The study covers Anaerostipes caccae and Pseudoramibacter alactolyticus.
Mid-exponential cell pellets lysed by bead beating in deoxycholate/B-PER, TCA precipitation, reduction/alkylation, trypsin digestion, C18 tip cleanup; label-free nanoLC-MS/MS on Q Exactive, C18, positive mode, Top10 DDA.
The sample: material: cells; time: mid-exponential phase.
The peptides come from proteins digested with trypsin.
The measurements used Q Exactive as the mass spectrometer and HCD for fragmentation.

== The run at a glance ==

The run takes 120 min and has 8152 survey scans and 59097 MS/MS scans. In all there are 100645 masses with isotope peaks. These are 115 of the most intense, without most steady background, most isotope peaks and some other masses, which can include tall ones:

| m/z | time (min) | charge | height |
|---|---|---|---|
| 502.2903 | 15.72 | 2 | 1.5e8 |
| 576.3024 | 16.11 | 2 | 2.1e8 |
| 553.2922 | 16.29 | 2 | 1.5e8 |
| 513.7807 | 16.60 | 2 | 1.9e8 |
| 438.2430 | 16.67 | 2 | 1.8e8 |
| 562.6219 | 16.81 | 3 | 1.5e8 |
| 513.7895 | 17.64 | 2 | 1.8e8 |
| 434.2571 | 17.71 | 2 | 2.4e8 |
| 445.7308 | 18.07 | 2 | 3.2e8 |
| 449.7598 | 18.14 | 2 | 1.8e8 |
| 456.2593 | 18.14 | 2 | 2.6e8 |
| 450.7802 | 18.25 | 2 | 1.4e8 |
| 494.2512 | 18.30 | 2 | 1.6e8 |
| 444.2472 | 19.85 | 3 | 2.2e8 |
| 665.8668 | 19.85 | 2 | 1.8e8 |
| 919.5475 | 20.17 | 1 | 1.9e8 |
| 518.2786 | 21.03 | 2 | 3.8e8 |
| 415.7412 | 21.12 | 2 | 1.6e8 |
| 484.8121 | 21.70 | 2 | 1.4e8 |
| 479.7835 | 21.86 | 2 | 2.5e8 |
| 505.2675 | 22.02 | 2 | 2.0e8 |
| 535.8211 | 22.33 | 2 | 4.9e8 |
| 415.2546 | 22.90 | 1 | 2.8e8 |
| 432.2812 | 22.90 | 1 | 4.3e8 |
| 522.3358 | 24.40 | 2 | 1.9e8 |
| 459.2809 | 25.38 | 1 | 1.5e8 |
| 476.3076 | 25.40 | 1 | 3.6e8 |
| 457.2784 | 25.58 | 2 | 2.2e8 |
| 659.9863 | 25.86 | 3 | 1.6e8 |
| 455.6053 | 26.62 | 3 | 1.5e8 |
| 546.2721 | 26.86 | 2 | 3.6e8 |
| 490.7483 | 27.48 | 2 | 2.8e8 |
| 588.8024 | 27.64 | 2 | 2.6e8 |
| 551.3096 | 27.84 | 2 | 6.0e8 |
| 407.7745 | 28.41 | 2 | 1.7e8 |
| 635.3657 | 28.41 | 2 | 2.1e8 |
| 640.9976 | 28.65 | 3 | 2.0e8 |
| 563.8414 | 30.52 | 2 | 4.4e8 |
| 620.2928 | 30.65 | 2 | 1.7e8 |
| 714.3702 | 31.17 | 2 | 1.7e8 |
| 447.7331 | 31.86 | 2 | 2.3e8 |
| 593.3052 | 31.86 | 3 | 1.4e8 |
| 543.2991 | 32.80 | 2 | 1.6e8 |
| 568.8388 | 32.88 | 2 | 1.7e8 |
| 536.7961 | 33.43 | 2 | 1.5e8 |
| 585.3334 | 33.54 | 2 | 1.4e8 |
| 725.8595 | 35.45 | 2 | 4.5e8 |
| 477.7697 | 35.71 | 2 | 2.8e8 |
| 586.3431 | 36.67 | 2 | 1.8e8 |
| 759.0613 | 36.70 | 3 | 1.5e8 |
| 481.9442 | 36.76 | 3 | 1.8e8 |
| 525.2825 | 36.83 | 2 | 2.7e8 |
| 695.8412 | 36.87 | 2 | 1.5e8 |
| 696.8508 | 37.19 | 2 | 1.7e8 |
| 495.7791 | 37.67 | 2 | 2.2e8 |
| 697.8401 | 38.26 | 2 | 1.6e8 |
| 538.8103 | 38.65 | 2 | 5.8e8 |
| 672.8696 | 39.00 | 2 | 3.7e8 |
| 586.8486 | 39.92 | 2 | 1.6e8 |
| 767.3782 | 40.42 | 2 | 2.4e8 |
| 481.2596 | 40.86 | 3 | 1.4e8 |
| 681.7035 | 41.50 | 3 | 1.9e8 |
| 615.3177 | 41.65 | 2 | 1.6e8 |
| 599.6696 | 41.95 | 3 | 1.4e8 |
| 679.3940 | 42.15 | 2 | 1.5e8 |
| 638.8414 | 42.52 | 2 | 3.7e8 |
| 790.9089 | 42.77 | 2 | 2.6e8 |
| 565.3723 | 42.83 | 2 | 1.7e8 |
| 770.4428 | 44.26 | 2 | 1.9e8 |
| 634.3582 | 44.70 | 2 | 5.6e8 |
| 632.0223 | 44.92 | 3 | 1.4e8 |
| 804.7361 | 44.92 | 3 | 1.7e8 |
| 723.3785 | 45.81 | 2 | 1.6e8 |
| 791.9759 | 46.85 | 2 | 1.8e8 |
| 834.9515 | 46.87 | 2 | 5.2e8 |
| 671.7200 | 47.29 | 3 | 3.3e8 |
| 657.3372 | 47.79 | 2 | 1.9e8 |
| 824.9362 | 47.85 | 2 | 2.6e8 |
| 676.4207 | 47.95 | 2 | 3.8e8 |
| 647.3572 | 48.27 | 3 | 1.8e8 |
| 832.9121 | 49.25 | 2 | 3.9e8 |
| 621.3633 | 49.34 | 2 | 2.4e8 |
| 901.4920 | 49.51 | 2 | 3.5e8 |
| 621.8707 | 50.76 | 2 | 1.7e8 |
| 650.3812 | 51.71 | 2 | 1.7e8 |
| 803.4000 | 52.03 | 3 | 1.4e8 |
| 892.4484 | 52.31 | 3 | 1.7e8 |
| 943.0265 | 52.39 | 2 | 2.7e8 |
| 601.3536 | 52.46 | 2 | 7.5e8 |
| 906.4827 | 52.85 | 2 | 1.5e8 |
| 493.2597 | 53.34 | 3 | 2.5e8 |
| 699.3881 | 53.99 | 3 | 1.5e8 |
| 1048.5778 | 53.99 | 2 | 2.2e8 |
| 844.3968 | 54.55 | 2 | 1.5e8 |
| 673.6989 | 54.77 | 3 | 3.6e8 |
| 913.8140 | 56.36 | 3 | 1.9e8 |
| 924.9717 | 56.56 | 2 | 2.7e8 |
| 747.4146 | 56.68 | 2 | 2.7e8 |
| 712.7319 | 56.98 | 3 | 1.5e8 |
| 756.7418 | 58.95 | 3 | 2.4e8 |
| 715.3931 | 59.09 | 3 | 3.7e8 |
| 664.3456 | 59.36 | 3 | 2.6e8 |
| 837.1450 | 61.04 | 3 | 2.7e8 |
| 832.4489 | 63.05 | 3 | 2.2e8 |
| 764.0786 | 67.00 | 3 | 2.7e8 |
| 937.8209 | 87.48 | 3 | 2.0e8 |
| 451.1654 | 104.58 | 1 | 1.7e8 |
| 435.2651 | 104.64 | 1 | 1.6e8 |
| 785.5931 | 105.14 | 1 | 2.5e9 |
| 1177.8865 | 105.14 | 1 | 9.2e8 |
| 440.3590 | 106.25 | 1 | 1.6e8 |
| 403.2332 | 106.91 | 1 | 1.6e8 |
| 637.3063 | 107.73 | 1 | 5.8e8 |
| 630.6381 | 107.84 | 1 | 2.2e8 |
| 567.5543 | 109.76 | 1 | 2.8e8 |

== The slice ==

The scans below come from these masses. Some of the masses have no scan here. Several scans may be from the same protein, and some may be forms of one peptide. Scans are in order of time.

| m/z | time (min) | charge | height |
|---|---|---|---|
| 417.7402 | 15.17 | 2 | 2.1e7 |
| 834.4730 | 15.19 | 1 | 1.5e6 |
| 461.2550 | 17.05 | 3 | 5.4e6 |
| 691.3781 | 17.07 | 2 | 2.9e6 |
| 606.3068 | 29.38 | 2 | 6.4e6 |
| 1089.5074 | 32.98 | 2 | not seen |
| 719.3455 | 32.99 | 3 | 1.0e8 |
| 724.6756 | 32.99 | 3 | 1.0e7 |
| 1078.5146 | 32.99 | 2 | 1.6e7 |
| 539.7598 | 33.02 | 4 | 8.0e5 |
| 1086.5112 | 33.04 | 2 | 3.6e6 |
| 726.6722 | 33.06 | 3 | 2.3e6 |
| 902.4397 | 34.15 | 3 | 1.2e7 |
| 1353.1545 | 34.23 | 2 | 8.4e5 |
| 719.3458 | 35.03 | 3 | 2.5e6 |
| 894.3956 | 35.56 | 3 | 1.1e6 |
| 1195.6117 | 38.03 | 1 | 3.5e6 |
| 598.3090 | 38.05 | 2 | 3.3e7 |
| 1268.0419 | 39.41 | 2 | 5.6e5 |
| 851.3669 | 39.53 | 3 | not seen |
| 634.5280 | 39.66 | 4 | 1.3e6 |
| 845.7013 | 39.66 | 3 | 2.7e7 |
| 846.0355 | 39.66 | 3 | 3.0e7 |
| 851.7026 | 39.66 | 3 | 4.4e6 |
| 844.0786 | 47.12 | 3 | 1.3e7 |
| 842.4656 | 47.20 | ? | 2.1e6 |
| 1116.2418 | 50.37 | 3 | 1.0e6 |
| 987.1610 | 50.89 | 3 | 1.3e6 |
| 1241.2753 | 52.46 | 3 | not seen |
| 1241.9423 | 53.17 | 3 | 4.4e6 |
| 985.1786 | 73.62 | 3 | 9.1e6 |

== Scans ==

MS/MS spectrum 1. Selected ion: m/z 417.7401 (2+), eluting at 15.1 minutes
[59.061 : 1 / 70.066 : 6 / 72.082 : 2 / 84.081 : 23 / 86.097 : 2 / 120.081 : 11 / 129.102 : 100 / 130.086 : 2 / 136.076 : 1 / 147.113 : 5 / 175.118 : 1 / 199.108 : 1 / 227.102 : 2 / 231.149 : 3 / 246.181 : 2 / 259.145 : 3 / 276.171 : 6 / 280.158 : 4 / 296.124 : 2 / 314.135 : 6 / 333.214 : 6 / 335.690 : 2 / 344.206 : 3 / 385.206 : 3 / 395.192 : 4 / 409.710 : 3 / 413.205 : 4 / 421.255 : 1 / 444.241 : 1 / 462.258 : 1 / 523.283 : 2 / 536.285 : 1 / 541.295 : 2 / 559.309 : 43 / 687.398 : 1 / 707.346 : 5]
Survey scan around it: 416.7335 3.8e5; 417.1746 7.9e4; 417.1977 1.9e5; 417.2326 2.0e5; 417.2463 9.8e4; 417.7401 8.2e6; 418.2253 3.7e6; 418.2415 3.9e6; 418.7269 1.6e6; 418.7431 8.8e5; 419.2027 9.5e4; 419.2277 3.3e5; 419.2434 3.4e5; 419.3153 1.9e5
Fragment annotation: 147.113 -> y1 +K, 246.181 -> y2 +V, 333.214 -> y3 +S, 462.258 -> y4 +E, 559.309 -> y5 +P, 280.158 -> y5++, 687.398 -> y6 +K, 344.206 -> y6++, 276.171 -> b2 +FK, 129.102 -> y1-H2O, 130.086 -> y1-NH3, 444.241 -> y4-H2O, 541.295 -> y5-H2O, 335.690 -> y6-NH3++, 259.145 -> b2-NH3, 296.124 -> internal PES-H2O, 314.135 -> internal PES, 413.205 -> internal PESV, 70.066 -> imm(P), 72.082 -> imm(V), 84.081 -> imm(K-NH3), 120.081 -> imm(F)
Sequences that fit:
#1 FKPESVK (0.99)

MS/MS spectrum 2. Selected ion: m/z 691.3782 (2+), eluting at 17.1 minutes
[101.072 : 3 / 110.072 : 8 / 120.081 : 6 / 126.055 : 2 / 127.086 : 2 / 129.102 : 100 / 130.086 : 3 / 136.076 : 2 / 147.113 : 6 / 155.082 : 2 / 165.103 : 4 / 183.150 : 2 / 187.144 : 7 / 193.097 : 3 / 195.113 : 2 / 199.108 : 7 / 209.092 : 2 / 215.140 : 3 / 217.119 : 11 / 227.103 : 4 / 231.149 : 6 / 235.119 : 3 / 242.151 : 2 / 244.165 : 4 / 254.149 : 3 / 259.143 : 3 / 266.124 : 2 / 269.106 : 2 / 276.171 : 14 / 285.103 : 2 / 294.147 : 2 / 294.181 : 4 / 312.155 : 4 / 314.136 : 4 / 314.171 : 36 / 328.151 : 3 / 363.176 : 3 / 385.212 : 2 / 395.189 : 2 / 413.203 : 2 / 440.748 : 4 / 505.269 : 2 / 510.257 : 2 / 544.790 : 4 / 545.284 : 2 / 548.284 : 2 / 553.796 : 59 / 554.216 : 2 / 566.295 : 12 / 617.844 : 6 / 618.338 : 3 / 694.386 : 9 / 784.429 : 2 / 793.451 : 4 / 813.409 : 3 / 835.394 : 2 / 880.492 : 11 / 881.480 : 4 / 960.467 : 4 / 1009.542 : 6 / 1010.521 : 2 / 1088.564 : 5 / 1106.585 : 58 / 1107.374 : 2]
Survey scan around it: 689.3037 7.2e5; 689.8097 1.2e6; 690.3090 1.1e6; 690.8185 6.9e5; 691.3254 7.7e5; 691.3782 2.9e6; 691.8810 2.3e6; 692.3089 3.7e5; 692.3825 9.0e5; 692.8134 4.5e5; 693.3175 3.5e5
Relative to scan 1, this peptide measures about 547.28 Da heavier. The peaks in common include that scan's b2 and y1. Moved by the same mass, divided by the ion's charge: scan 1's y2 to 793.451 (y7 here), y3 to 880.492 (y8 here), y4 to 1009.542 (y9 here), y5 to 1106.585 (y10 here), y5++ to 553.796 (y10++ here).
Fragment annotation: 147.113 -> y1 +K, 294.181 -> y2 +F, 566.295 -> y5 +GSQ, 694.386 -> y6 +K, 793.451 -> y7 +V, 880.492 -> y8 +S, 440.748 -> y8++, 1009.542 -> y9 +E, 505.269 -> y9++, 1106.585 -> y10 +P, 553.796 -> y10++, 617.844 -> y11++ +K, 276.171 -> b2 +FK, 1088.564 -> b10, 544.790 -> b10++, 129.102 -> y1-H2O, 130.086 -> y1-NH3, 548.284 -> y5-H2O, 545.284 -> y10-NH3++, 259.143 -> b2-NH3, 199.108 -> internal PE-CO, 209.092 -> internal PE-H2O, 227.103 -> internal PE, 314.136 -> internal PES, 413.203 -> internal PESV, 101.072 -> imm(Q), 120.081 -> imm(F)
Sequences that fit:
#1 FKPESVKGSQFK (0.99)

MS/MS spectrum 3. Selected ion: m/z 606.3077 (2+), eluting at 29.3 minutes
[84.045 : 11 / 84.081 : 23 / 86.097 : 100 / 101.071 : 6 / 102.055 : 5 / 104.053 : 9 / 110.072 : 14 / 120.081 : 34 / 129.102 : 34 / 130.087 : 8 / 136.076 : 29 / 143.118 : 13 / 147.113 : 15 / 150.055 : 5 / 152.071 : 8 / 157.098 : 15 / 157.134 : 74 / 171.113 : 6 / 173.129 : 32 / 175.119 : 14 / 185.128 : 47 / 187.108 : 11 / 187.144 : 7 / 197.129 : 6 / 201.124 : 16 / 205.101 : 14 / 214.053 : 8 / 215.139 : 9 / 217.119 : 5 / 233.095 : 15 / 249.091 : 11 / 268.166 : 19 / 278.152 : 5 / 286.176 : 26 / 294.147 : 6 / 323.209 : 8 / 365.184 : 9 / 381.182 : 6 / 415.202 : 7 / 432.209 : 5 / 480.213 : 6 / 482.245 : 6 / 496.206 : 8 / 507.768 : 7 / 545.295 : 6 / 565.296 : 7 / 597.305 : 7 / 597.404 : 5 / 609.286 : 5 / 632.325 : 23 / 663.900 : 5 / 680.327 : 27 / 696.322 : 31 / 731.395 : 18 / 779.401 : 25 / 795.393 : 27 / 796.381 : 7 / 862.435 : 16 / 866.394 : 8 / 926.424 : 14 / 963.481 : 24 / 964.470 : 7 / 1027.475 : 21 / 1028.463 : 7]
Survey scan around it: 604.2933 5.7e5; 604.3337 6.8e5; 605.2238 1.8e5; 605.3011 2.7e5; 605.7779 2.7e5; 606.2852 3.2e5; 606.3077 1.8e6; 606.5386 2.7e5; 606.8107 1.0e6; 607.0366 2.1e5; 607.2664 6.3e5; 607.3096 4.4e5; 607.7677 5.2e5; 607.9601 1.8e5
Fragment annotation: 147.113 -> y1 +K, 294.147 -> y2 +M(ox), 381.182 -> y3 +S, 496.206 -> y4 +D, 609.286 -> y5 +L, 696.322 -> y6 +S, 795.393 -> y7 +V, 926.424 -> y8 +M, 1027.475 -> y9 +T, 185.128 -> b2 +AL, 286.176 -> b3 +T, 129.102 -> y1-H2O, 130.087 -> y1-NH3, 432.209 -> y4-CH4SO, 545.295 -> y5-CH4SO, 632.325 -> y6-CH4SO, 731.395 -> y7-CH4SO, 862.435 -> y8-CH4SO, 963.481 -> y9-CH4SO, 268.166 -> b3-H2O, 157.134 -> a2, 597.305 -> precursor-H2O++, 173.129 -> internal SL-CO, 187.108 -> internal VS, 187.144 -> internal LT-CO, 197.129 -> internal LT-H2O, 201.124 -> internal SL, 205.101 -> internal TM-CO, 215.139 -> internal LT, 233.095 -> internal TM, 84.081 -> imm(K-NH3), 86.097 -> imm(L/I), 104.053 -> imm(M)
Sequences that fit:
#1 ALTMVSLDSM(ox)K (0.80)
#2 ALTM(ox)VSLDSMK (0.20)
Localization is not certain.

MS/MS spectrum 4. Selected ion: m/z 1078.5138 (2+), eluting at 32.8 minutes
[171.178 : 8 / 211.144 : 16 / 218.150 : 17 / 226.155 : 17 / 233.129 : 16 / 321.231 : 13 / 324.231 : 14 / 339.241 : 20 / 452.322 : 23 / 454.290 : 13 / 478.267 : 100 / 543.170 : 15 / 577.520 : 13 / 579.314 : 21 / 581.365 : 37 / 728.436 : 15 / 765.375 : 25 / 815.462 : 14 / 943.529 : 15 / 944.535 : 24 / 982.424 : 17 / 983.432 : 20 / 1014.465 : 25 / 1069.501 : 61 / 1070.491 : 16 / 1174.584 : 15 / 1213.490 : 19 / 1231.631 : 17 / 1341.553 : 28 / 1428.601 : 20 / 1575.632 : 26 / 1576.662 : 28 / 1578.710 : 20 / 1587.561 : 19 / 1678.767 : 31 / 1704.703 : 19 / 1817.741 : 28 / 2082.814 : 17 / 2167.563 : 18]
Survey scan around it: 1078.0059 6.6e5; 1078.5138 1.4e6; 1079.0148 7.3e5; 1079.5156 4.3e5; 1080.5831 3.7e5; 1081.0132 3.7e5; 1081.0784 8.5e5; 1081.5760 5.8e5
Fragment annotation: 218.150 -> y2 +AK, 478.267 -> y4 +PY, 579.314 -> y5 +T, 765.375 -> y7 +GE, 982.424 -> y9 +GC(cam), 1213.490 -> y11 +C(cam)A, 1341.553 -> y13 +GA, 1428.601 -> y14 +S, 1575.632 -> y15 +F, 1704.703 -> y16 +E, 1014.465 -> y19++ +PLL, 226.155 -> b2 +KP, 339.241 -> b3 +L, 452.322 -> b4 +L, 581.365 -> b5 +E, 728.436 -> b6 +F, 815.462 -> b7 +S, 943.529 -> b9 +GA, 1174.584 -> b11 +C(cam)A, 1231.631 -> b12 +G, 1678.767 -> b16, 321.231 -> b3-H2O, 1069.501 -> precursor-H2O++, 211.144 -> internal PL, 983.432 -> y9 M+1
Sequences that fit:
#1 KPLLEFSGAC(cam)AGC(cam)GETPYAK (0.99)

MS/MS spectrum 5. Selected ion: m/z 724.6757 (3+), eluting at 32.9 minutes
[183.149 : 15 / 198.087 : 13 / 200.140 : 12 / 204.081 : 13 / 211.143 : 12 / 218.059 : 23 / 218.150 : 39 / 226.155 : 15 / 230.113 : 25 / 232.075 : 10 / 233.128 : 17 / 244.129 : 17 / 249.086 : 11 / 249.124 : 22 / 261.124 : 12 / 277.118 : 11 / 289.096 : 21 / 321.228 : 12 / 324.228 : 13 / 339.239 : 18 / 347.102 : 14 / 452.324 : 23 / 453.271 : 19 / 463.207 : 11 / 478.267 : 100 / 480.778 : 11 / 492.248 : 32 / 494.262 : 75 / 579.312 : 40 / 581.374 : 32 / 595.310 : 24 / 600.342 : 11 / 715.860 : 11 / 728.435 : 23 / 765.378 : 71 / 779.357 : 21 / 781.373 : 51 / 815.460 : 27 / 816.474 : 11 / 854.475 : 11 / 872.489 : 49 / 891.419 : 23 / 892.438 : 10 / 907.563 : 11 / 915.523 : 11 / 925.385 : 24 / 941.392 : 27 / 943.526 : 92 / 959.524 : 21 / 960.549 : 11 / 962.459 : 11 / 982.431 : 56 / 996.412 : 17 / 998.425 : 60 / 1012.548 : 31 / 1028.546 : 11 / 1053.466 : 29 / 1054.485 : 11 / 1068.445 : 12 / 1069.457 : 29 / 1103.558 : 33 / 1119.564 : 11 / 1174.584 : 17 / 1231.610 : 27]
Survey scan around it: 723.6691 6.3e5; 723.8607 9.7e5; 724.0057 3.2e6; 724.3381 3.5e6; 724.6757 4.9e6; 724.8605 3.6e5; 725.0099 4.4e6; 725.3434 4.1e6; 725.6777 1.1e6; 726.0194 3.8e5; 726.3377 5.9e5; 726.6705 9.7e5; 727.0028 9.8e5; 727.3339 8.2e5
Compared with scan 4, this peptide measures about 15.99 Da heavier. Shared peaks include scan 4's b3, b4, b6, b7, b9, b11, b12 and y2. Shifted by that mass: scan 4's y4 to 494.262, y5 to 595.310, y7 to 781.373, y9 to 998.425.
Fragment annotation: 218.150 -> y2 +AK, 494.262 -> y4 +P(ox)Y, 595.310 -> y5 +T, 781.373 -> y7 +GE, 998.425 -> y9 +GC(cam), 1069.457 -> y10 +A, 226.155 -> b2 +KP, 339.239 -> b3 +L, 452.324 -> b4 +L, 728.435 -> b6 +EF, 815.460 -> b7 +S, 872.489 -> b8 +G, 943.526 -> b9 +A, 1103.558 -> b10 +C(cam), 1174.584 -> b11 +A, 1231.610 -> b12 +G, 200.140 -> y2-H2O, 321.228 -> b3-H2O, 854.475 -> b8-H2O, 183.149 -> internal PL-CO, 204.081 -> internal AC(cam)-CO, 211.143 -> internal PL, 218.059 -> internal GC(cam), 232.075 -> internal AC(cam), 249.124 -> internal EF-CO, 277.118 -> internal EF, 289.096 -> internal GAC(cam), 324.228 -> internal PLL, 347.102 -> internal C(cam)GE, 453.271 -> internal PLLE, 600.342 -> internal PLLEF
Sequences that fit:
#1 KPLLEFSGAC(cam)AGC(cam)GETP(ox)YAK (0.70)

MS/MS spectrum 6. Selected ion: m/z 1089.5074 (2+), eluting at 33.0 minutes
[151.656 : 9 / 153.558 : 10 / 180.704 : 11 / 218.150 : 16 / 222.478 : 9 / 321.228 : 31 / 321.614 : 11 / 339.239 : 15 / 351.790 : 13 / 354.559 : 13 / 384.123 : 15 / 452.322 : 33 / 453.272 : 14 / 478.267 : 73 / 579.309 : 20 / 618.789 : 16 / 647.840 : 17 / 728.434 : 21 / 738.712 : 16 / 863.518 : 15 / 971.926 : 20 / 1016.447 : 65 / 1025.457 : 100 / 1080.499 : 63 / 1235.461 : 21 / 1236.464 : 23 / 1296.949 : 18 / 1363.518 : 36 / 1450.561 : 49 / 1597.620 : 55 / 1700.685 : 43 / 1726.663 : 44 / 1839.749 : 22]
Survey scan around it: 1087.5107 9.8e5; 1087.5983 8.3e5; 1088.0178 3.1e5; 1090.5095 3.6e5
Against scan 4, this peptide measures about 21.99 Da heavier. Shared peaks include that scan's b3, b4, b6, y2, y4 and y5. Moved by the same mass: that scan's y11 to 1235.461, y13 to 1363.518, y14 to 1450.561, y15 to 1597.620, y16 to 1726.663.
Fragment annotation: 218.150 -> y2 +AK, 478.267 -> y4 +PY, 579.309 -> y5 +T, 1235.461 -> y11, 1363.518 -> y13 +GA, 1450.561 -> y14 +S, 1597.620 -> y15 +F, 1726.663 -> y16 +E, 1839.749 -> y17 +L, 1025.457 -> y19++ +PL, 339.239 -> b3 +KPL, 452.322 -> b4 +L, 728.434 -> b6 +EF, 1016.447 -> b19++, 321.228 -> b3-H2O, 971.926 -> b18-H2O++, 1080.499 -> precursor-H2O++, 453.272 -> internal PLLE, 1236.464 -> y11 M+1
Sequences that fit:
#1 KPLLEFSGAC(cam)AGC(cam)GETPYAK + a sodium ion in place of a proton (+21.982 Da) (site open) (0.90)

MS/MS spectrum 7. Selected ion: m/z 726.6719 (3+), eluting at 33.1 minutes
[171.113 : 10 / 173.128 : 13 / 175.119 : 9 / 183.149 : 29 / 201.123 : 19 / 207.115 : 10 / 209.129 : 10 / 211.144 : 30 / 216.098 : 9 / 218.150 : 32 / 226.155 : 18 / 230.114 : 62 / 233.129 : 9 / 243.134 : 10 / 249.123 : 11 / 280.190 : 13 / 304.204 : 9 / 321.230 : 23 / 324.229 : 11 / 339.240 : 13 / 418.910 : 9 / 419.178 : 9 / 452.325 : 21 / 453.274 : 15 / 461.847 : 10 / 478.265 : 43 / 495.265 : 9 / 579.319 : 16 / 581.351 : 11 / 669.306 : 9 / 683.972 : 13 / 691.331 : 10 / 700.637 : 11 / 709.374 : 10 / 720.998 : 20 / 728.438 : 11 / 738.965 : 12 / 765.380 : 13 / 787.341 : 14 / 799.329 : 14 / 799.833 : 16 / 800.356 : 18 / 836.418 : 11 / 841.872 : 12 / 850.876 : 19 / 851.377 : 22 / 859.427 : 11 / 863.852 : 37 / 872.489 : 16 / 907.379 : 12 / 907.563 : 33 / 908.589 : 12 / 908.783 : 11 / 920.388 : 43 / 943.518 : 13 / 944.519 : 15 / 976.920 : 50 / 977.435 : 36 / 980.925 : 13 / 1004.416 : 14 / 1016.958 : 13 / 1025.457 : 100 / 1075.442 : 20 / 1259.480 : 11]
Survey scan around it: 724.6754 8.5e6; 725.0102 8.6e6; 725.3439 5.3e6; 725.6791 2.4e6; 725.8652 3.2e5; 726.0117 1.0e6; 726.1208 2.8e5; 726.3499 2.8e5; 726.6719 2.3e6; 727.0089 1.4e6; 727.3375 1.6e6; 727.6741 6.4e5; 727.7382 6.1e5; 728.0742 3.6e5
Same neutral mass as scan 6, at another charge and at about the same time. The peaks in common include scan 6's b3, b4, b6, y2, y4, y5 and y19++.
Fragment annotation: 218.150 -> y2 +AK, 478.265 -> y4 +PY, 579.319 -> y5 +T, 1004.416 -> y9, 1075.442 -> y10 +A, 799.329 -> y15++, 863.852 -> y16++ +E, 920.388 -> y17++ +L, 976.920 -> y18++ +L, 1025.457 -> y19++ +P, 683.972 -> y19+++, 226.155 -> b2 +KP, 339.240 -> b3 +L, 452.325 -> b4 +L, 728.438 -> b6 +EF, 872.489 -> b8 +SG, 943.518 -> b9 +A, 800.356 -> b15++, 850.876 -> b16++ +T, 980.925 -> b18++ +PY, 201.123 -> y2-NH3, 1016.958 -> y19-NH3++, 209.129 -> b2-NH3, 321.230 -> b3-H2O, 841.872 -> b16-H2O++, 720.998 -> precursor-NH3+++, 183.149 -> internal PL-CO, 211.144 -> internal PL, 216.098 -> internal SGA, 243.134 -> internal LE, 324.229 -> internal PLL, 453.274 -> internal PLLE, 799.833 -> y15++ M+1, 851.377 -> b16++ M+1, 944.519 -> b9 M+1
Sequences that fit:
#1 KPLLEFSGAC(cam)AGC(cam)GETPYAK, carrying a sodium ion in place of a proton (+21.982 Da) at an undetermined site (0.90)

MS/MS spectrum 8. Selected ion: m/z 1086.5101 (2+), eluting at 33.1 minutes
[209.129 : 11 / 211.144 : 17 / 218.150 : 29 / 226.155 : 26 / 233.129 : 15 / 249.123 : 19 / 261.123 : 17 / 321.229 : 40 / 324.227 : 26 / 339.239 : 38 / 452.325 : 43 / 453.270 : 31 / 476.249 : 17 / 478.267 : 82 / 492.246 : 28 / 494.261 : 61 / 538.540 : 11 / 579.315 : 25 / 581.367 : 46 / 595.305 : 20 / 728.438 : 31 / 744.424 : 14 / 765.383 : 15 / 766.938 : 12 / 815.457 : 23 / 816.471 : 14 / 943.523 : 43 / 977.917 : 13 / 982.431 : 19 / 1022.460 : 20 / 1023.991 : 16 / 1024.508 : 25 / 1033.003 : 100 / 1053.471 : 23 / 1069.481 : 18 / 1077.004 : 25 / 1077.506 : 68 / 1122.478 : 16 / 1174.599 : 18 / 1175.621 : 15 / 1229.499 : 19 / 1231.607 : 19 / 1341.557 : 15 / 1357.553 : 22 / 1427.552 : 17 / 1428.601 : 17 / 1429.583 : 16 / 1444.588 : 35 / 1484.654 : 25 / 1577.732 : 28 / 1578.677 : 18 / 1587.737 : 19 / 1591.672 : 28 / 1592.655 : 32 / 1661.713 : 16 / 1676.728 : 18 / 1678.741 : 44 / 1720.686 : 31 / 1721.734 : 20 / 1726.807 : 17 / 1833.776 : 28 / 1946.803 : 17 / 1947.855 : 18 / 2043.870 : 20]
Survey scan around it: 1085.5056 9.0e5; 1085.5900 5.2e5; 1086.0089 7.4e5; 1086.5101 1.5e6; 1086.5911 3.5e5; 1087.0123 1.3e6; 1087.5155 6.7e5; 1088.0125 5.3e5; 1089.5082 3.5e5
Relative to scan 4, this peptide measures about 15.99 Da heavier. Shared peaks include scan 4's b5, b6, b7, b9, b11, b12, b16 and y2. Moved by the same mass: scan 4's y4 to 494.261, y5 to 595.305, y11 to 1229.499, y13 to 1357.553, y14 to 1444.588.
Fragment annotation: 218.150 -> y2 +AK, 494.261 -> y4 +P(ox)Y, 595.305 -> y5 +T, 1069.481 -> y10, 1229.499 -> y11 +C(cam), 1357.553 -> y13 +GA, 1444.588 -> y14 +S, 1591.672 -> y15 +F, 1720.686 -> y16 +E, 1833.776 -> y17 +L, 1022.460 -> y19++ +PL, 226.155 -> b2 +KP, 339.239 -> b3 +L, 452.325 -> b4 +L, 581.367 -> b5 +E, 728.438 -> b6 +F, 815.457 -> b7 +S, 943.523 -> b9 +GA, 1174.599 -> b11 +C(cam)A, 1231.607 -> b12 +G, 1577.732 -> b15 +C(cam)GE, 1678.741 -> b16 +T, 476.249 -> y4-H2O, 1427.552 -> y14-NH3, 209.129 -> b2-NH3, 321.229 -> b3-H2O, 1661.713 -> b16-NH3, 1077.506 -> precursor-H2O++, 211.144 -> internal PL, 324.227 -> internal PLL, 453.270 -> internal PLLE
Sequences that fit:
#1 KPLLEFSGAC(cam)AGC(cam)GETP(ox)YAK (0.70)

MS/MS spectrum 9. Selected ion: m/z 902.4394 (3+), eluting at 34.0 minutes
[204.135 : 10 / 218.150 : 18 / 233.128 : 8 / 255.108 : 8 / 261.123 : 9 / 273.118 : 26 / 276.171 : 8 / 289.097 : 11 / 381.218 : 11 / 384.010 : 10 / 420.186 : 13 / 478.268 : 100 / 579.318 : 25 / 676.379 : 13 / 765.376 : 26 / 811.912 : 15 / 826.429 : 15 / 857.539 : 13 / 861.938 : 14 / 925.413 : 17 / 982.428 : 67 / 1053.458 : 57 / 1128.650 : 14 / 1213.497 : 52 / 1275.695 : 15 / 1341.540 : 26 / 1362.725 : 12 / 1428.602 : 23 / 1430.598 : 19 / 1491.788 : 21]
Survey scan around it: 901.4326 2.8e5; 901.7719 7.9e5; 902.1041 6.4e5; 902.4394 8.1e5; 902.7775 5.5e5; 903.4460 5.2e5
Fragment annotation: 218.150 -> y2 +AK, 381.218 -> y3 +Y, 478.268 -> y4 +P, 579.318 -> y5 +T, 765.376 -> y7 +GE, 925.413 -> y8 +C(cam), 982.428 -> y9 +G, 1053.458 -> y10 +A, 1213.497 -> y11 +C(cam), 1341.540 -> y13 +GA, 1428.602 -> y14 +S, 273.118 -> b3 +GSQ, 420.186 -> b4 +F, 676.379 -> b6 +KK, 1128.650 -> b10, 1275.695 -> b11 +F, 1362.725 -> b12 +S, 255.108 -> b3-H2O, 233.128 -> internal PY-CO, 261.123 -> internal PY, 276.171 -> internal FK, 289.097 -> internal GAC(cam)
Sequences that fit:
#1 GSQFKKPLLEFSGAC(cam)AGC(cam)GETPYAK as its M+2 isotope (0.99)

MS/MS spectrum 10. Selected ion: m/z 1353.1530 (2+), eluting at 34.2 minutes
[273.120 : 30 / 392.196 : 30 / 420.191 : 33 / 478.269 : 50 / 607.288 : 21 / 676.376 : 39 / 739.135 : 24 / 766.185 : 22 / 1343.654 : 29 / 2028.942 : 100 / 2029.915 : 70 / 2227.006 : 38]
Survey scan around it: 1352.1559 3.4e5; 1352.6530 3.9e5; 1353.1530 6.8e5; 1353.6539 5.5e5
Fragment annotation: 478.269 -> y4, 273.120 -> b3 +GSQ, 420.191 -> b4 +F, 676.376 -> b6 +KK, 1343.654 -> precursor-NH3++
Sequences that fit:
#1 GSQFKKPLLEFSGAC(cam)AGC(cam)GETPYAK as its M+2 isotope (0.60)

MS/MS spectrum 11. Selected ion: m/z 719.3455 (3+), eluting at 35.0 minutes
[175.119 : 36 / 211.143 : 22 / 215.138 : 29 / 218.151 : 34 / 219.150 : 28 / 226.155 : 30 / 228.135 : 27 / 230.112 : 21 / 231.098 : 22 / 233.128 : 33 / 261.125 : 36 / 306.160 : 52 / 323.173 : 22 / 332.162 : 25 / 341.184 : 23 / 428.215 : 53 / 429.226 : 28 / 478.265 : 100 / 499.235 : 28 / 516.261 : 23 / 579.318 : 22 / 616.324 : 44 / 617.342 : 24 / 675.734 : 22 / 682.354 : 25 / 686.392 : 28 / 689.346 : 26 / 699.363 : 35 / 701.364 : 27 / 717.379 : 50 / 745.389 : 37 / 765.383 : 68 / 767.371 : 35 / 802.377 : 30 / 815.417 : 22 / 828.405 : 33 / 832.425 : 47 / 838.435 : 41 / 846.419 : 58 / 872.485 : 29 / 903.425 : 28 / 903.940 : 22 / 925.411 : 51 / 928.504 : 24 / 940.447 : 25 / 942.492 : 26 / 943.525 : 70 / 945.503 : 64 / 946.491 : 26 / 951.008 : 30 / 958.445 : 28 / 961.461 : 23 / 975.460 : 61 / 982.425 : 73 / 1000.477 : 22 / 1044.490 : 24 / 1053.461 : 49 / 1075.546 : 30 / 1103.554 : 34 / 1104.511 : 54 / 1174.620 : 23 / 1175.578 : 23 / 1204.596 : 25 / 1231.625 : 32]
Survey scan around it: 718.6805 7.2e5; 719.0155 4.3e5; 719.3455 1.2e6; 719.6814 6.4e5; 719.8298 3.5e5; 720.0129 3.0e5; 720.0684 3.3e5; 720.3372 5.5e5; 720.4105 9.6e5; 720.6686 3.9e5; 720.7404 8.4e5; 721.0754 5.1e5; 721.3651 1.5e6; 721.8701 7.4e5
The same neutral mass as scan 4, at another charge, but 2 min later. Recurring here: that scan's b2, b9, b12, y2, y4, y5, y7 and y9.
Fragment annotation: 218.151 -> y2 +AK, 478.265 -> y4 +PY, 579.318 -> y5 +T, 765.383 -> y7 +GE, 925.411 -> y8 +C(cam), 982.425 -> y9 +G, 1053.461 -> y10 +A, 226.155 -> b2 +KP, 872.485 -> b8, 943.525 -> b9 +A, 1103.554 -> b10 +C(cam), 1231.625 -> b12 +AG, 332.162 -> internal PYA
Sequences that fit:
#1 KPLLEFSGAC(cam)AGC(cam)GETPYAK (0.99)

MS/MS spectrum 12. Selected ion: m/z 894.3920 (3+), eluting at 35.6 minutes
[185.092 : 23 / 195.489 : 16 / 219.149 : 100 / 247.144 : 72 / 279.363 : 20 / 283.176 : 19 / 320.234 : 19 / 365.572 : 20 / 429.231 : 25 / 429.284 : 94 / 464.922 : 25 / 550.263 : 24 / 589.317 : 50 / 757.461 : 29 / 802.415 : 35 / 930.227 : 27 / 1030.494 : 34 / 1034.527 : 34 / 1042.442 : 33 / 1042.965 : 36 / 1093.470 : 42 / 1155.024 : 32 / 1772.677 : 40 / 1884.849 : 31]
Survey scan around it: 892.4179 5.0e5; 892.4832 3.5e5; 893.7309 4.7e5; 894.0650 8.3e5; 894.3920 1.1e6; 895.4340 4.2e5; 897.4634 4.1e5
Fragment annotation: 429.284 -> y4, 589.317 -> y5 +C(cam), 1042.965 -> y19++, 1093.470 -> y20++ +T, 247.144 -> b2 +FV, 219.149 -> a2, 283.176 -> internal PGK
Sequences that fit:
#1 FVM(ox)TTTVLDC(cam)TGC(cam)GSC(cam)AN(deam)VC(cam)PGKK as its M+1 isotope (0.60)

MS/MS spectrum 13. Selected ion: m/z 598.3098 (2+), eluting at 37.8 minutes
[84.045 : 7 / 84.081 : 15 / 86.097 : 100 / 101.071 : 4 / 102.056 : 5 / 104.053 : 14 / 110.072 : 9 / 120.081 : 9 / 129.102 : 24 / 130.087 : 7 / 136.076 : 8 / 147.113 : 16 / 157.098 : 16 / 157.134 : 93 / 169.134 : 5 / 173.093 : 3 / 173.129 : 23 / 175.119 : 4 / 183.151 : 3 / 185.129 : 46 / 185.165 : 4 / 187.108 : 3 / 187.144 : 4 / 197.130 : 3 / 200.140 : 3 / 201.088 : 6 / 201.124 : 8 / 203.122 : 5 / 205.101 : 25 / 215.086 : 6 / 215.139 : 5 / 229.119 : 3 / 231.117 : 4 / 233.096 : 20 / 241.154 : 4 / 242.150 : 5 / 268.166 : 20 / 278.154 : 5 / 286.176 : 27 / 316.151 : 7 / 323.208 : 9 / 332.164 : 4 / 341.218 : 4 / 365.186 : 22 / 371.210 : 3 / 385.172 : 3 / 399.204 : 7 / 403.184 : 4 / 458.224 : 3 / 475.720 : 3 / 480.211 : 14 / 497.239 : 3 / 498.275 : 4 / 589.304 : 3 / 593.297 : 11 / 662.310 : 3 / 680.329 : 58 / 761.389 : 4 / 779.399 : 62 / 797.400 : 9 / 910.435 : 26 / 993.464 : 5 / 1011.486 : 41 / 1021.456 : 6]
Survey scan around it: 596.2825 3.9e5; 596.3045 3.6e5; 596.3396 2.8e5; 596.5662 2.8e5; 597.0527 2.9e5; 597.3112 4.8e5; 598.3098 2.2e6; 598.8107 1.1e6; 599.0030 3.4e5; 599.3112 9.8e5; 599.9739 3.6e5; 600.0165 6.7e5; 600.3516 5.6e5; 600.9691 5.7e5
Fragment annotation: 147.113 -> y1 +K, 278.154 -> y2 +M, 365.186 -> y3 +S, 480.211 -> y4 +D, 593.297 -> y5 +L, 680.329 -> y6 +S, 779.399 -> y7 +V, 910.435 -> y8 +M, 1011.486 -> y9 +T, 185.129 -> b2 +AL, 286.176 -> b3 +T, 129.102 -> y1-H2O, 130.087 -> y1-NH3, 761.389 -> y7-H2O, 497.239 -> y9-H2O++, 268.166 -> b3-H2O, 399.204 -> b4-H2O, 498.275 -> b5-H2O, 157.134 -> a2, 589.304 -> precursor-H2O++, 173.129 -> internal SL-CO, 187.108 -> internal VS, 187.144 -> internal LT-CO, 197.130 -> internal LT-H2O, 201.124 -> internal SL, 203.122 -> internal MV-CO, 205.101 -> internal TM-CO, 215.086 -> internal TM-H2O, 215.139 -> internal LT, 229.119 -> internal LD, 231.117 -> internal MV, 233.096 -> internal TM, 316.151 -> internal SLD, 332.164 -> internal TMV, 403.184 -> internal SLDS, 84.081 -> imm(K-NH3), 86.097 -> imm(L/I), 104.053 -> imm(M)
Sequences that fit:
#1 ALTMVSLDSMK (0.99)

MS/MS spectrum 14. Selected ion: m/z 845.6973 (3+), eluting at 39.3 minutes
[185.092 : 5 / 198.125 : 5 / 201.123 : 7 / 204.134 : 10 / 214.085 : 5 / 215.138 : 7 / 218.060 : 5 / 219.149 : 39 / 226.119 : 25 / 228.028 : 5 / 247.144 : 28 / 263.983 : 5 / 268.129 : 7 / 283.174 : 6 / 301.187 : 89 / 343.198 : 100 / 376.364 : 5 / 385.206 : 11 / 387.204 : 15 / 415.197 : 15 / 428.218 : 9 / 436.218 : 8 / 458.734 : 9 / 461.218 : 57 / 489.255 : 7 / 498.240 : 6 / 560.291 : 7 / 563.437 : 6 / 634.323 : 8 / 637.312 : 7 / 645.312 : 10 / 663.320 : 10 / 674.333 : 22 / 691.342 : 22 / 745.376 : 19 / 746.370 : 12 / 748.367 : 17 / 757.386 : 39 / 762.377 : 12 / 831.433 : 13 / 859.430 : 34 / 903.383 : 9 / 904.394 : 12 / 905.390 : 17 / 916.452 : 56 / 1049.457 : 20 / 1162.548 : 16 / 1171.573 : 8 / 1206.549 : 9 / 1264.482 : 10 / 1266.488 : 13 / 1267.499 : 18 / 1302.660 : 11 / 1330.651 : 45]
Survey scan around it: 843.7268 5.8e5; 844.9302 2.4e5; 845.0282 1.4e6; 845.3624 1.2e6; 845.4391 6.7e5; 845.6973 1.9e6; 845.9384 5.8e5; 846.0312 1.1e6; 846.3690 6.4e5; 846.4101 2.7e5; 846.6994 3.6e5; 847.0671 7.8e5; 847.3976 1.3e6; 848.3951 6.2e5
Fragment annotation: 204.134 -> y2 +GK, 301.187 -> y3 +P, 461.218 -> y4 +C(cam), 560.291 -> y5 +V, 674.333 -> y6 +N, 745.376 -> y7 +A, 905.390 -> y8 +C(cam), 1049.457 -> y10 +GS, 1266.488 -> y12 +GC(cam), 247.144 -> b2 +FV, 663.320 -> b6-H2O, 762.377 -> b7-H2O, 219.149 -> a2, 1267.499 -> y12 M+1
Sequences that fit:
#1 FVMTTTVLDC(cam)TGC(cam)GSC(cam)ANVC(cam)PGK (0.90)

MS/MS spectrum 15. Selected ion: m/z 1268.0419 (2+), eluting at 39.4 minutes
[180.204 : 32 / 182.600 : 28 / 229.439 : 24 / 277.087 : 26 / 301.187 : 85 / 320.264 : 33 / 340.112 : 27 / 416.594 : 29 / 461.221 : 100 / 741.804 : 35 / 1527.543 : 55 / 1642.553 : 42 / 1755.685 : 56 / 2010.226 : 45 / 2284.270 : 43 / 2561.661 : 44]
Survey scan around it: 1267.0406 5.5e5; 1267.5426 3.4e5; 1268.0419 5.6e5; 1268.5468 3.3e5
Fragment annotation: 301.187 -> y3 +PGK, 461.221 -> y4 +C(cam), 1755.685 -> y16
Sequences that fit:
#1 FVMTTTVLDC(cam)TGC(cam)GSC(cam)ANVC(cam)PGK (0.60)

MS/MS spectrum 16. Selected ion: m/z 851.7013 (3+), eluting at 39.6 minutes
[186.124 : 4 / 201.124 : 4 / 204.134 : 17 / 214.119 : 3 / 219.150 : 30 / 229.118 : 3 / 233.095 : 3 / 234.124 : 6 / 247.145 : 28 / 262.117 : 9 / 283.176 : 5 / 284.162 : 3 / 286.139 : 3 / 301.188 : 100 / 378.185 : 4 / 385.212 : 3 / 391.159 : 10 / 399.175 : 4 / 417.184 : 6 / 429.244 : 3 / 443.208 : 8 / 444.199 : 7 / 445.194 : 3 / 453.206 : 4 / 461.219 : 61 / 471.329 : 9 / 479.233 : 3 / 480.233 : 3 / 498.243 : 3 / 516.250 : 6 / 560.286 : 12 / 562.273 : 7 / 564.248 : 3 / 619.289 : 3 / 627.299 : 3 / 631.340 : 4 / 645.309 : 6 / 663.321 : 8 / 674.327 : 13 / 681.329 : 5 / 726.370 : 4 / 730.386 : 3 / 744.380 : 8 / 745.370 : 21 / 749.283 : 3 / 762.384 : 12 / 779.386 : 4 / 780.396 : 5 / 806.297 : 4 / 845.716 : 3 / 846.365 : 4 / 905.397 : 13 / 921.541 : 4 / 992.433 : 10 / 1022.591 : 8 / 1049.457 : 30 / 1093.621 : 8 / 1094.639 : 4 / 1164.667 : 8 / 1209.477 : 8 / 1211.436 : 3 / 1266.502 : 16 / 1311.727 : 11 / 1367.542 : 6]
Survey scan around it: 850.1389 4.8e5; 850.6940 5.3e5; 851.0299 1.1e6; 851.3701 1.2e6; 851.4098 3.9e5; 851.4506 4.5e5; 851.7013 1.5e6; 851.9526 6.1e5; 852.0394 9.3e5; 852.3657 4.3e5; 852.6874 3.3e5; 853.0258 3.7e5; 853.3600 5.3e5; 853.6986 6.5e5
Fragment annotation: 204.134 -> y2 +GK, 301.188 -> y3 +P, 461.219 -> y4 +C(cam), 560.286 -> y5 +V, 674.327 -> y6 +N, 745.370 -> y7 +A, 905.397 -> y8 +C(cam), 453.206 -> y8++, 992.433 -> y9 +S, 1049.457 -> y10 +G, 1209.477 -> y11 +C(cam), 1266.502 -> y12 +G, 1367.542 -> y13 +T, 247.145 -> b2 +FV, 186.124 -> y2-H2O, 283.176 -> y3-H2O, 284.162 -> y3-NH3, 443.208 -> y4-H2O, 444.199 -> y4-NH3, 219.150 -> a2, 201.124 -> internal TV, 214.119 -> internal NV, 229.118 -> internal LD
Sequences that fit:
#1 FVM(ox)TTTVLDC(cam)TGC(cam)GSC(cam)ANVC(cam)PGK as its M+2 isotope (0.99)

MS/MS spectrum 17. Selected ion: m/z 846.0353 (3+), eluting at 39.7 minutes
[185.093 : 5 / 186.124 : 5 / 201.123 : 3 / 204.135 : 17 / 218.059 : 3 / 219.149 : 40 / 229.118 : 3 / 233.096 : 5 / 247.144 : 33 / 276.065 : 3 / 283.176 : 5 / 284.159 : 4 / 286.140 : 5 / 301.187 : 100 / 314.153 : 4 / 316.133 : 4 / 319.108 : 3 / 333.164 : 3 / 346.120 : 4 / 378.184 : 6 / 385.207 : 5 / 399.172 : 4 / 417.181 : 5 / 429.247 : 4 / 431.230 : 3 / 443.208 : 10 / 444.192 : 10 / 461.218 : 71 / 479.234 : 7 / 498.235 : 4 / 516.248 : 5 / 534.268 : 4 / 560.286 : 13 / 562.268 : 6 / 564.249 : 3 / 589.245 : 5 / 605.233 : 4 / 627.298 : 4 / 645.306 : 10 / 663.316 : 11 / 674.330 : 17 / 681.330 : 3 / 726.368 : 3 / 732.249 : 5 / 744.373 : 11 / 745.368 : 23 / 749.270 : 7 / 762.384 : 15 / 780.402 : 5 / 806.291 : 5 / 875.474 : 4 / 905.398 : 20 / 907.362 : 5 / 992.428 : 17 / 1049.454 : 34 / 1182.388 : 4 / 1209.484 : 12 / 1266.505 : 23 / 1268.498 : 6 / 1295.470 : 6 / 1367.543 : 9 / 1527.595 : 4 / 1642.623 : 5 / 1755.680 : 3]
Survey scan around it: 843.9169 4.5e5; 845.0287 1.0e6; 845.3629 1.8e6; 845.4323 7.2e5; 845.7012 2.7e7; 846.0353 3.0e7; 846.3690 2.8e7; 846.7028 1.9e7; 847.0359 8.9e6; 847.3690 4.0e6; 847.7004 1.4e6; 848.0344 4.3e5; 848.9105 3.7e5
Fragment annotation: 204.135 -> y2 +GK, 301.187 -> y3 +P, 461.218 -> y4 +C(cam), 560.286 -> y5 +V, 674.330 -> y6 +N, 745.368 -> y7 +A, 905.398 -> y8 +C(cam), 992.428 -> y9 +S, 1049.454 -> y10 +G, 1209.484 -> y11 +C(cam), 1266.505 -> y12 +G, 1367.543 -> y13 +T, 1527.595 -> y14 +C(cam), 1642.623 -> y15 +D, 1755.680 -> y16 +L, 247.144 -> b2 +FV, 378.184 -> b3 +M, 479.234 -> b4 +T, 681.330 -> b6 +TT, 780.402 -> b7 +V, 186.124 -> y2-H2O, 283.176 -> y3-H2O, 284.159 -> y3-NH3, 443.208 -> y4-H2O, 444.192 -> y4-NH3, 562.268 -> b5-H2O, 663.316 -> b6-H2O, 762.384 -> b7-H2O, 875.474 -> b8-H2O, 219.149 -> a2, 201.123 -> internal TV, 218.059 -> internal GC(cam), 229.118 -> internal LD, 233.096 -> internal MT, 276.065 -> internal DC(cam), 319.108 -> internal C(cam)TG, 346.120 -> internal C(cam)AN
Sequences that fit:
#1 FVMTTTVLDC(cam)TGC(cam)GSC(cam)ANVC(cam)PGK as its M+1 isotope (0.99)

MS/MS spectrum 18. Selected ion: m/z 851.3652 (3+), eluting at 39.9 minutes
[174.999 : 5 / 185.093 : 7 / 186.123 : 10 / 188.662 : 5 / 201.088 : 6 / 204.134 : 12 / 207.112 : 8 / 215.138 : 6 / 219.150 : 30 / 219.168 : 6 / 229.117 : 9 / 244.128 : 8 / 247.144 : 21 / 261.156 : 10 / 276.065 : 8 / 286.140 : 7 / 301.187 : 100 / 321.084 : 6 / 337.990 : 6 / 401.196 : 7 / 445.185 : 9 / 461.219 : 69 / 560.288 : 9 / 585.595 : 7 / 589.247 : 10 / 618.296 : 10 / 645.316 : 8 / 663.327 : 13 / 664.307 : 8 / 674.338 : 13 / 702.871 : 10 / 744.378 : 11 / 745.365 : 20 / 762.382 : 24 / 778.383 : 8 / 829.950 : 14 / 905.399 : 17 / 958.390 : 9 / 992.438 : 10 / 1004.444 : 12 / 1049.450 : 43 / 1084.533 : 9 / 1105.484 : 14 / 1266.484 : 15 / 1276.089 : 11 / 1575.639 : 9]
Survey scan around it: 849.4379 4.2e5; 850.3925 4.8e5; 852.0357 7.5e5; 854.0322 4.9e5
Fragment annotation: 204.134 -> y2 +GK, 301.187 -> y3 +P, 461.219 -> y4 +C(cam), 560.288 -> y5 +V, 674.338 -> y6 +N, 745.365 -> y7 +A, 905.399 -> y8 +C(cam), 992.438 -> y9 +S, 1049.450 -> y10 +G, 247.144 -> b2 +FV, 186.123 -> y2-H2O, 778.383 -> b7-H2O, 219.150 -> a2, 229.117 -> internal LD, 276.065 -> internal DC(cam), 445.185 -> internal C(cam)ANV
Sequences that fit:
#1 FVM(ox)TTTVLDC(cam)TGC(cam)GSC(cam)ANVC(cam)PGK as its M+1 isotope (0.99)

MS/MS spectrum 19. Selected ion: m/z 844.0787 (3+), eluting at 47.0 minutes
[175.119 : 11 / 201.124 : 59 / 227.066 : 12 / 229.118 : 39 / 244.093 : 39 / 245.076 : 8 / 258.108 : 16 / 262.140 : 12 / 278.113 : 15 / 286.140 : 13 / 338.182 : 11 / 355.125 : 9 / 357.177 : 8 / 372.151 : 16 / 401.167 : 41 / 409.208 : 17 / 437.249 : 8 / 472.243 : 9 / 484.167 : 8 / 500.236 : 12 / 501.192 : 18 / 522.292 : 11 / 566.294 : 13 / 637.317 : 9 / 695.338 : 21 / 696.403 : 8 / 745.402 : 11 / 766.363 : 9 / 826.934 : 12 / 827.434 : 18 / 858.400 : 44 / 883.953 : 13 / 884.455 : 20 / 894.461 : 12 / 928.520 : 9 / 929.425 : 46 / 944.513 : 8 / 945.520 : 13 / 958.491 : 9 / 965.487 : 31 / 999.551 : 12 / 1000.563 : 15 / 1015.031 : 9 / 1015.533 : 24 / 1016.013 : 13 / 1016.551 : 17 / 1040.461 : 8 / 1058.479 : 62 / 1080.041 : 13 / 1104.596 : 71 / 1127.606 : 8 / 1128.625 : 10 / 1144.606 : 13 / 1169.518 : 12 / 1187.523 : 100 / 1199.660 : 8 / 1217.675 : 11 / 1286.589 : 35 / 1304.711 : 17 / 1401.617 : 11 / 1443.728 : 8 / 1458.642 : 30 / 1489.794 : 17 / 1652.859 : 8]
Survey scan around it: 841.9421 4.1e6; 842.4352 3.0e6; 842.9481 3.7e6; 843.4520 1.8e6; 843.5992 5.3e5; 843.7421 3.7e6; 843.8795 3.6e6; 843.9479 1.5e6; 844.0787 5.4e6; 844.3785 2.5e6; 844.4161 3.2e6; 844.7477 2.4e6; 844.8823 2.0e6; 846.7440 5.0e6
Fragment annotation: 262.140 -> y2 +DK, 409.208 -> y3 +F, 522.292 -> y4 +I, 637.317 -> y5 +D, 766.363 -> y6 +E, 894.461 -> y7 +K, 1104.596 -> y9 +PI, 1217.675 -> y10 +L, 1304.711 -> y11 +S, 1489.794 -> y13 +GQ, 745.402 -> y13++, 1652.859 -> y14 +Y, 826.934 -> y14++, 883.953 -> y15++ +N, 965.487 -> y16++ +Y, 1015.031 -> y17++ +V, 244.093 -> b2 +DQ, 372.151 -> b3 +Q, 501.192 -> b4 +E, 1199.660 -> y10-H2O, 227.066 -> b2-NH3, 355.125 -> b3-NH3, 484.167 -> b4-NH3, 357.177 -> internal QEV, 827.434 -> y14++ M+1, 884.455 -> y15++ M+1, 1015.533 -> y17++ M+1
Sequences that fit:
#1 DQQEVYNYGQSLPIKEDIFDK as its M+1 isotope (0.99)

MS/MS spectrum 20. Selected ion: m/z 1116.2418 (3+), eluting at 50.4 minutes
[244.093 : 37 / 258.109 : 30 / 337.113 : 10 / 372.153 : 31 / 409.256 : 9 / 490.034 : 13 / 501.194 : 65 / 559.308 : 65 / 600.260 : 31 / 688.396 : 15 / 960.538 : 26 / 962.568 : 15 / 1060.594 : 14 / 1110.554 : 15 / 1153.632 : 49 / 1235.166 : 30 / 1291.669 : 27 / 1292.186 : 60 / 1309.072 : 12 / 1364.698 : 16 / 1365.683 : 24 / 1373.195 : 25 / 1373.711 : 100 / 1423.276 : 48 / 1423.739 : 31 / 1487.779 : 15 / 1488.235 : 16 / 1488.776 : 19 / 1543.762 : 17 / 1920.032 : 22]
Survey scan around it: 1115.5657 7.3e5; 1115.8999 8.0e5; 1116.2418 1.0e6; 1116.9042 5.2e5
Fragment annotation: 559.308 -> y5, 962.568 -> y8 +KFK, 1920.032 -> y16, 960.538 -> y16++, 1060.594 -> y18++ +SL, 1153.632 -> y20++ +GQ(deam), 1235.166 -> y21++ +Y, 1292.186 -> y22++ +N, 1373.711 -> y23++ +Y, 1487.779 -> y25++ +EV, 244.093 -> b2 +DQ, 372.153 -> b3 +Q, 501.194 -> b4 +E, 600.260 -> b5 +V, 1364.698 -> y23-H2O++, 258.109 -> internal QE
Sequences that fit:
#1 DQQEVYNYGQ(deam)SLPIKEDIFDKFKPESVK as its M+1 isotope (0.55)
#2 DQQEVYNYGQSLPIKEDIFDKFKPESVK as its M+2 isotope (0.25)
#3 DQQEVYN(deam)YGQSLPIKEDIFDKFKPESVK as its M+1 isotope (0.05)
Deamidation and a 13C precursor both add about 1 Da.

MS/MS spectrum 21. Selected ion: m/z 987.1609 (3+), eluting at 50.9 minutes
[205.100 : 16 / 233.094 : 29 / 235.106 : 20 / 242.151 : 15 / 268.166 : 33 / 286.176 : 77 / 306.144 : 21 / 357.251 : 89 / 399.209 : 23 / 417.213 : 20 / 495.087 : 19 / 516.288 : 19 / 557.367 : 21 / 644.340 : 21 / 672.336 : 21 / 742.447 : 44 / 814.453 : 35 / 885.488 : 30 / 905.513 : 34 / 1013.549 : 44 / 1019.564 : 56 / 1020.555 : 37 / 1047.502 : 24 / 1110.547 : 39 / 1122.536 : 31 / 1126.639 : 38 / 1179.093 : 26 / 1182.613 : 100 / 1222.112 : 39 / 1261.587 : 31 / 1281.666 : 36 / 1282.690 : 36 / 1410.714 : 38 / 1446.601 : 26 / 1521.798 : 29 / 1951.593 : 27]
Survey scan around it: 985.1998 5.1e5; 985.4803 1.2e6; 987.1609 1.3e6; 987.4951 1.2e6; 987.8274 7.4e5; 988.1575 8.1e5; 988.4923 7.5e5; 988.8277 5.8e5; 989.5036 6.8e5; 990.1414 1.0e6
Fragment annotation: 357.251 -> y3 +PIK, 557.367 -> y5 +SL, 742.447 -> y7 +GQ, 905.513 -> y8 +Y, 1019.564 -> y9 +N, 1182.613 -> y10 +Y, 1281.666 -> y11 +V, 1410.714 -> y12 +E, 1222.112 -> y21++, 286.176 -> b3 +ALT, 417.213 -> b4 +M, 516.288 -> b5 +V, 268.166 -> b3-H2O, 399.209 -> b4-H2O, 205.100 -> internal TM-CO, 233.094 -> internal TM
Sequences that fit:
#1 ALTMVSLDSMKDQQEVYNYGQSLPIK as its M+1 isotope (0.90)

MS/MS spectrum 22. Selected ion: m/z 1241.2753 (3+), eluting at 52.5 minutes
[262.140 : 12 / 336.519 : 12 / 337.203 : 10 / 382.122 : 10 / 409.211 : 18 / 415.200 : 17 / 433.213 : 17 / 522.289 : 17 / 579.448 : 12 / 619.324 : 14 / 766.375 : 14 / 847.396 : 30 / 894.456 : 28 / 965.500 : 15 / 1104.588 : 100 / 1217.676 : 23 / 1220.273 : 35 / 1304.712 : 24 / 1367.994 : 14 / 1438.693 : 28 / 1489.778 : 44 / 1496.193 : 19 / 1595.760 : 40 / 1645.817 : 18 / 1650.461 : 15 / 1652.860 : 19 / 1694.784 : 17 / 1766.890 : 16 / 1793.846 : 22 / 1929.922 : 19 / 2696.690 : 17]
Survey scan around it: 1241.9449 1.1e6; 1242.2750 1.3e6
Fragment annotation: 262.140 -> y2 +DK, 409.211 -> y3 +F, 522.289 -> y4 +I, 766.375 -> y6 +ED, 894.456 -> y7 +K, 1104.588 -> y9 +PI, 1217.676 -> y10 +L, 1304.712 -> y11 +S, 1489.778 -> y13 +GQ, 1652.860 -> y14 +Y, 1766.890 -> y15 +N, 1929.922 -> y16 +Y, 965.500 -> y16++, 1595.760 -> y27++, 433.213 -> b4, 847.396 -> b15++, 415.200 -> b4-H2O
Sequences that fit:
#1 ALTM(ox)VSLDSMKDQQEVYNYGQSLPIKEDIFDK (0.90)

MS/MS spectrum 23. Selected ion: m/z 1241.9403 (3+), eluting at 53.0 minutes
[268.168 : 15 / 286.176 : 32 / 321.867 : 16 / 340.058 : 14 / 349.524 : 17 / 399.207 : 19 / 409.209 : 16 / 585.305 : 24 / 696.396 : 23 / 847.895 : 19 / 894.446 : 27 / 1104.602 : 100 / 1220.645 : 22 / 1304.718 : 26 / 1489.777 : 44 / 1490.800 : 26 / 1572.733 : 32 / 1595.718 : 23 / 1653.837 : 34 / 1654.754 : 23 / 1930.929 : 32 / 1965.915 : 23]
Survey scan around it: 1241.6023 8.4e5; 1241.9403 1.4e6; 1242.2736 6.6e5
Fragment annotation: 409.209 -> y3 +FDK, 894.446 -> y7, 1104.602 -> y9 +PI, 1304.718 -> y11 +SL, 1489.777 -> y13 +GQ, 286.176 -> b3 +ALT, 268.168 -> b3-H2O, 399.207 -> b4-H2O, 585.305 -> b6-H2O, 696.396 -> internal PIKEDI
Sequences that fit:
#1 ALTMVSLDSM(ox)KDQQEVYNYGQSLPIKEDIFDK as its M+2 isotope (0.60)

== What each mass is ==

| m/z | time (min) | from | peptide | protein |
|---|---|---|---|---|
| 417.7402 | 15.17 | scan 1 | FKPESVK | nifJ |
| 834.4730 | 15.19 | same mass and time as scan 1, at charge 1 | FKPESVK | nifJ |
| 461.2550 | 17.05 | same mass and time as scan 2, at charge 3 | FKPESVKGSQFK | nifJ |
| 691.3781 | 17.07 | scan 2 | FKPESVKGSQFK | nifJ |
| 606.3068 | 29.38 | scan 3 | ALTMVSLDSM(ox)K (site uncertain) | nifJ |
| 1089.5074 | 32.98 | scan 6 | KPLLEFSGAC(cam)AGC(cam)GETPYAK + a sodium ion in place of a proton (+21.982 Da) (site open) | nifJ |
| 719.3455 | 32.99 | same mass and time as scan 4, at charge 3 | KPLLEFSGAC(cam)AGC(cam)GETPYAK | nifJ |
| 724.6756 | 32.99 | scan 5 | KPLLEFSGAC(cam)AGC(cam)GETP(ox)YAK (uncertain) | nifJ, if the peptide is right |
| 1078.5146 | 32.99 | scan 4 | KPLLEFSGAC(cam)AGC(cam)GETPYAK | nifJ |
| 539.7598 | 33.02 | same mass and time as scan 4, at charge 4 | KPLLEFSGAC(cam)AGC(cam)GETPYAK | nifJ |
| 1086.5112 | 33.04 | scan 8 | KPLLEFSGAC(cam)AGC(cam)GETP(ox)YAK (uncertain) | nifJ, if the peptide is right |
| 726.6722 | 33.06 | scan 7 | KPLLEFSGAC(cam)AGC(cam)GETPYAK and a sodium ion in place of a proton (+21.982 Da), position not fixed by the fragments | nifJ |
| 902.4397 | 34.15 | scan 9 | GSQFKKPLLEFSGAC(cam)AGC(cam)GETPYAK as its M+2 isotope | nifJ |
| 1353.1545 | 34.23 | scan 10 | GSQFKKPLLEFSGAC(cam)AGC(cam)GETPYAK as its M+2 isotope (uncertain) | nifJ, if the peptide is right |
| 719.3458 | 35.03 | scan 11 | KPLLEFSGAC(cam)AGC(cam)GETPYAK | nifJ |
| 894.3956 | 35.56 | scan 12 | FVM(ox)TTTVLDC(cam)TGC(cam)GSC(cam)AN(deam)VC(cam)PGKK as its M+1 isotope (uncertain) | nifJ, if the peptide is right |
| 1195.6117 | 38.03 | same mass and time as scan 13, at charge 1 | ALTMVSLDSMK | nifJ |
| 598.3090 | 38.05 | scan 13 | ALTMVSLDSMK | nifJ |
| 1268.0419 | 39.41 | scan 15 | FVMTTTVLDC(cam)TGC(cam)GSC(cam)ANVC(cam)PGK (uncertain) | nifJ, if the peptide is right |
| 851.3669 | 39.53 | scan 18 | FVM(ox)TTTVLDC(cam)TGC(cam)GSC(cam)ANVC(cam)PGK as its M+1 isotope | nifJ |
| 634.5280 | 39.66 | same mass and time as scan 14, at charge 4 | FVMTTTVLDC(cam)TGC(cam)GSC(cam)ANVC(cam)PGK | nifJ |
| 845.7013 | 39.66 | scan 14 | FVMTTTVLDC(cam)TGC(cam)GSC(cam)ANVC(cam)PGK | nifJ |
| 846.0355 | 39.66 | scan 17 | FVMTTTVLDC(cam)TGC(cam)GSC(cam)ANVC(cam)PGK as its M+1 isotope | nifJ |
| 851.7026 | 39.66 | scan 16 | FVM(ox)TTTVLDC(cam)TGC(cam)GSC(cam)ANVC(cam)PGK as its M+2 isotope | nifJ |
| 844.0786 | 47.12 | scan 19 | DQQEVYNYGQSLPIKEDIFDK as its M+1 isotope | nifJ |
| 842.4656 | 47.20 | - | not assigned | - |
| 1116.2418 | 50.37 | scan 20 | DQQEVYNYGQ(deam)SLPIKEDIFDKFKPESVK as its M+1 isotope (uncertain) | nifJ |
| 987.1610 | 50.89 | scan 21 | ALTMVSLDSMKDQQEVYNYGQSLPIK as its M+1 isotope | nifJ |
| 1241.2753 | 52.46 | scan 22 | ALTM(ox)VSLDSMKDQQEVYNYGQSLPIKEDIFDK | nifJ |
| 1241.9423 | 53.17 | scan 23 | ALTMVSLDSM(ox)KDQQEVYNYGQSLPIKEDIFDK as its M+2 isotope (uncertain) | nifJ, if the peptide is right |
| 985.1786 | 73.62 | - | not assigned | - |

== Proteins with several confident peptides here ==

- Scans 1, 2, 3, 4, 6, 7, 9, 11, 13, 14, 16, 17, 18, 19, 20, 21 and 22: 10 peptides of Pyruvate:ferredoxin oxidoreductase (nifJ, B0MBA7, Anaerostipes caccae). These scans cover residues 737-759 and 764-827 of its 1174 residues. Scans 5, 8, 10, 12, 15 and 23 may belong here too.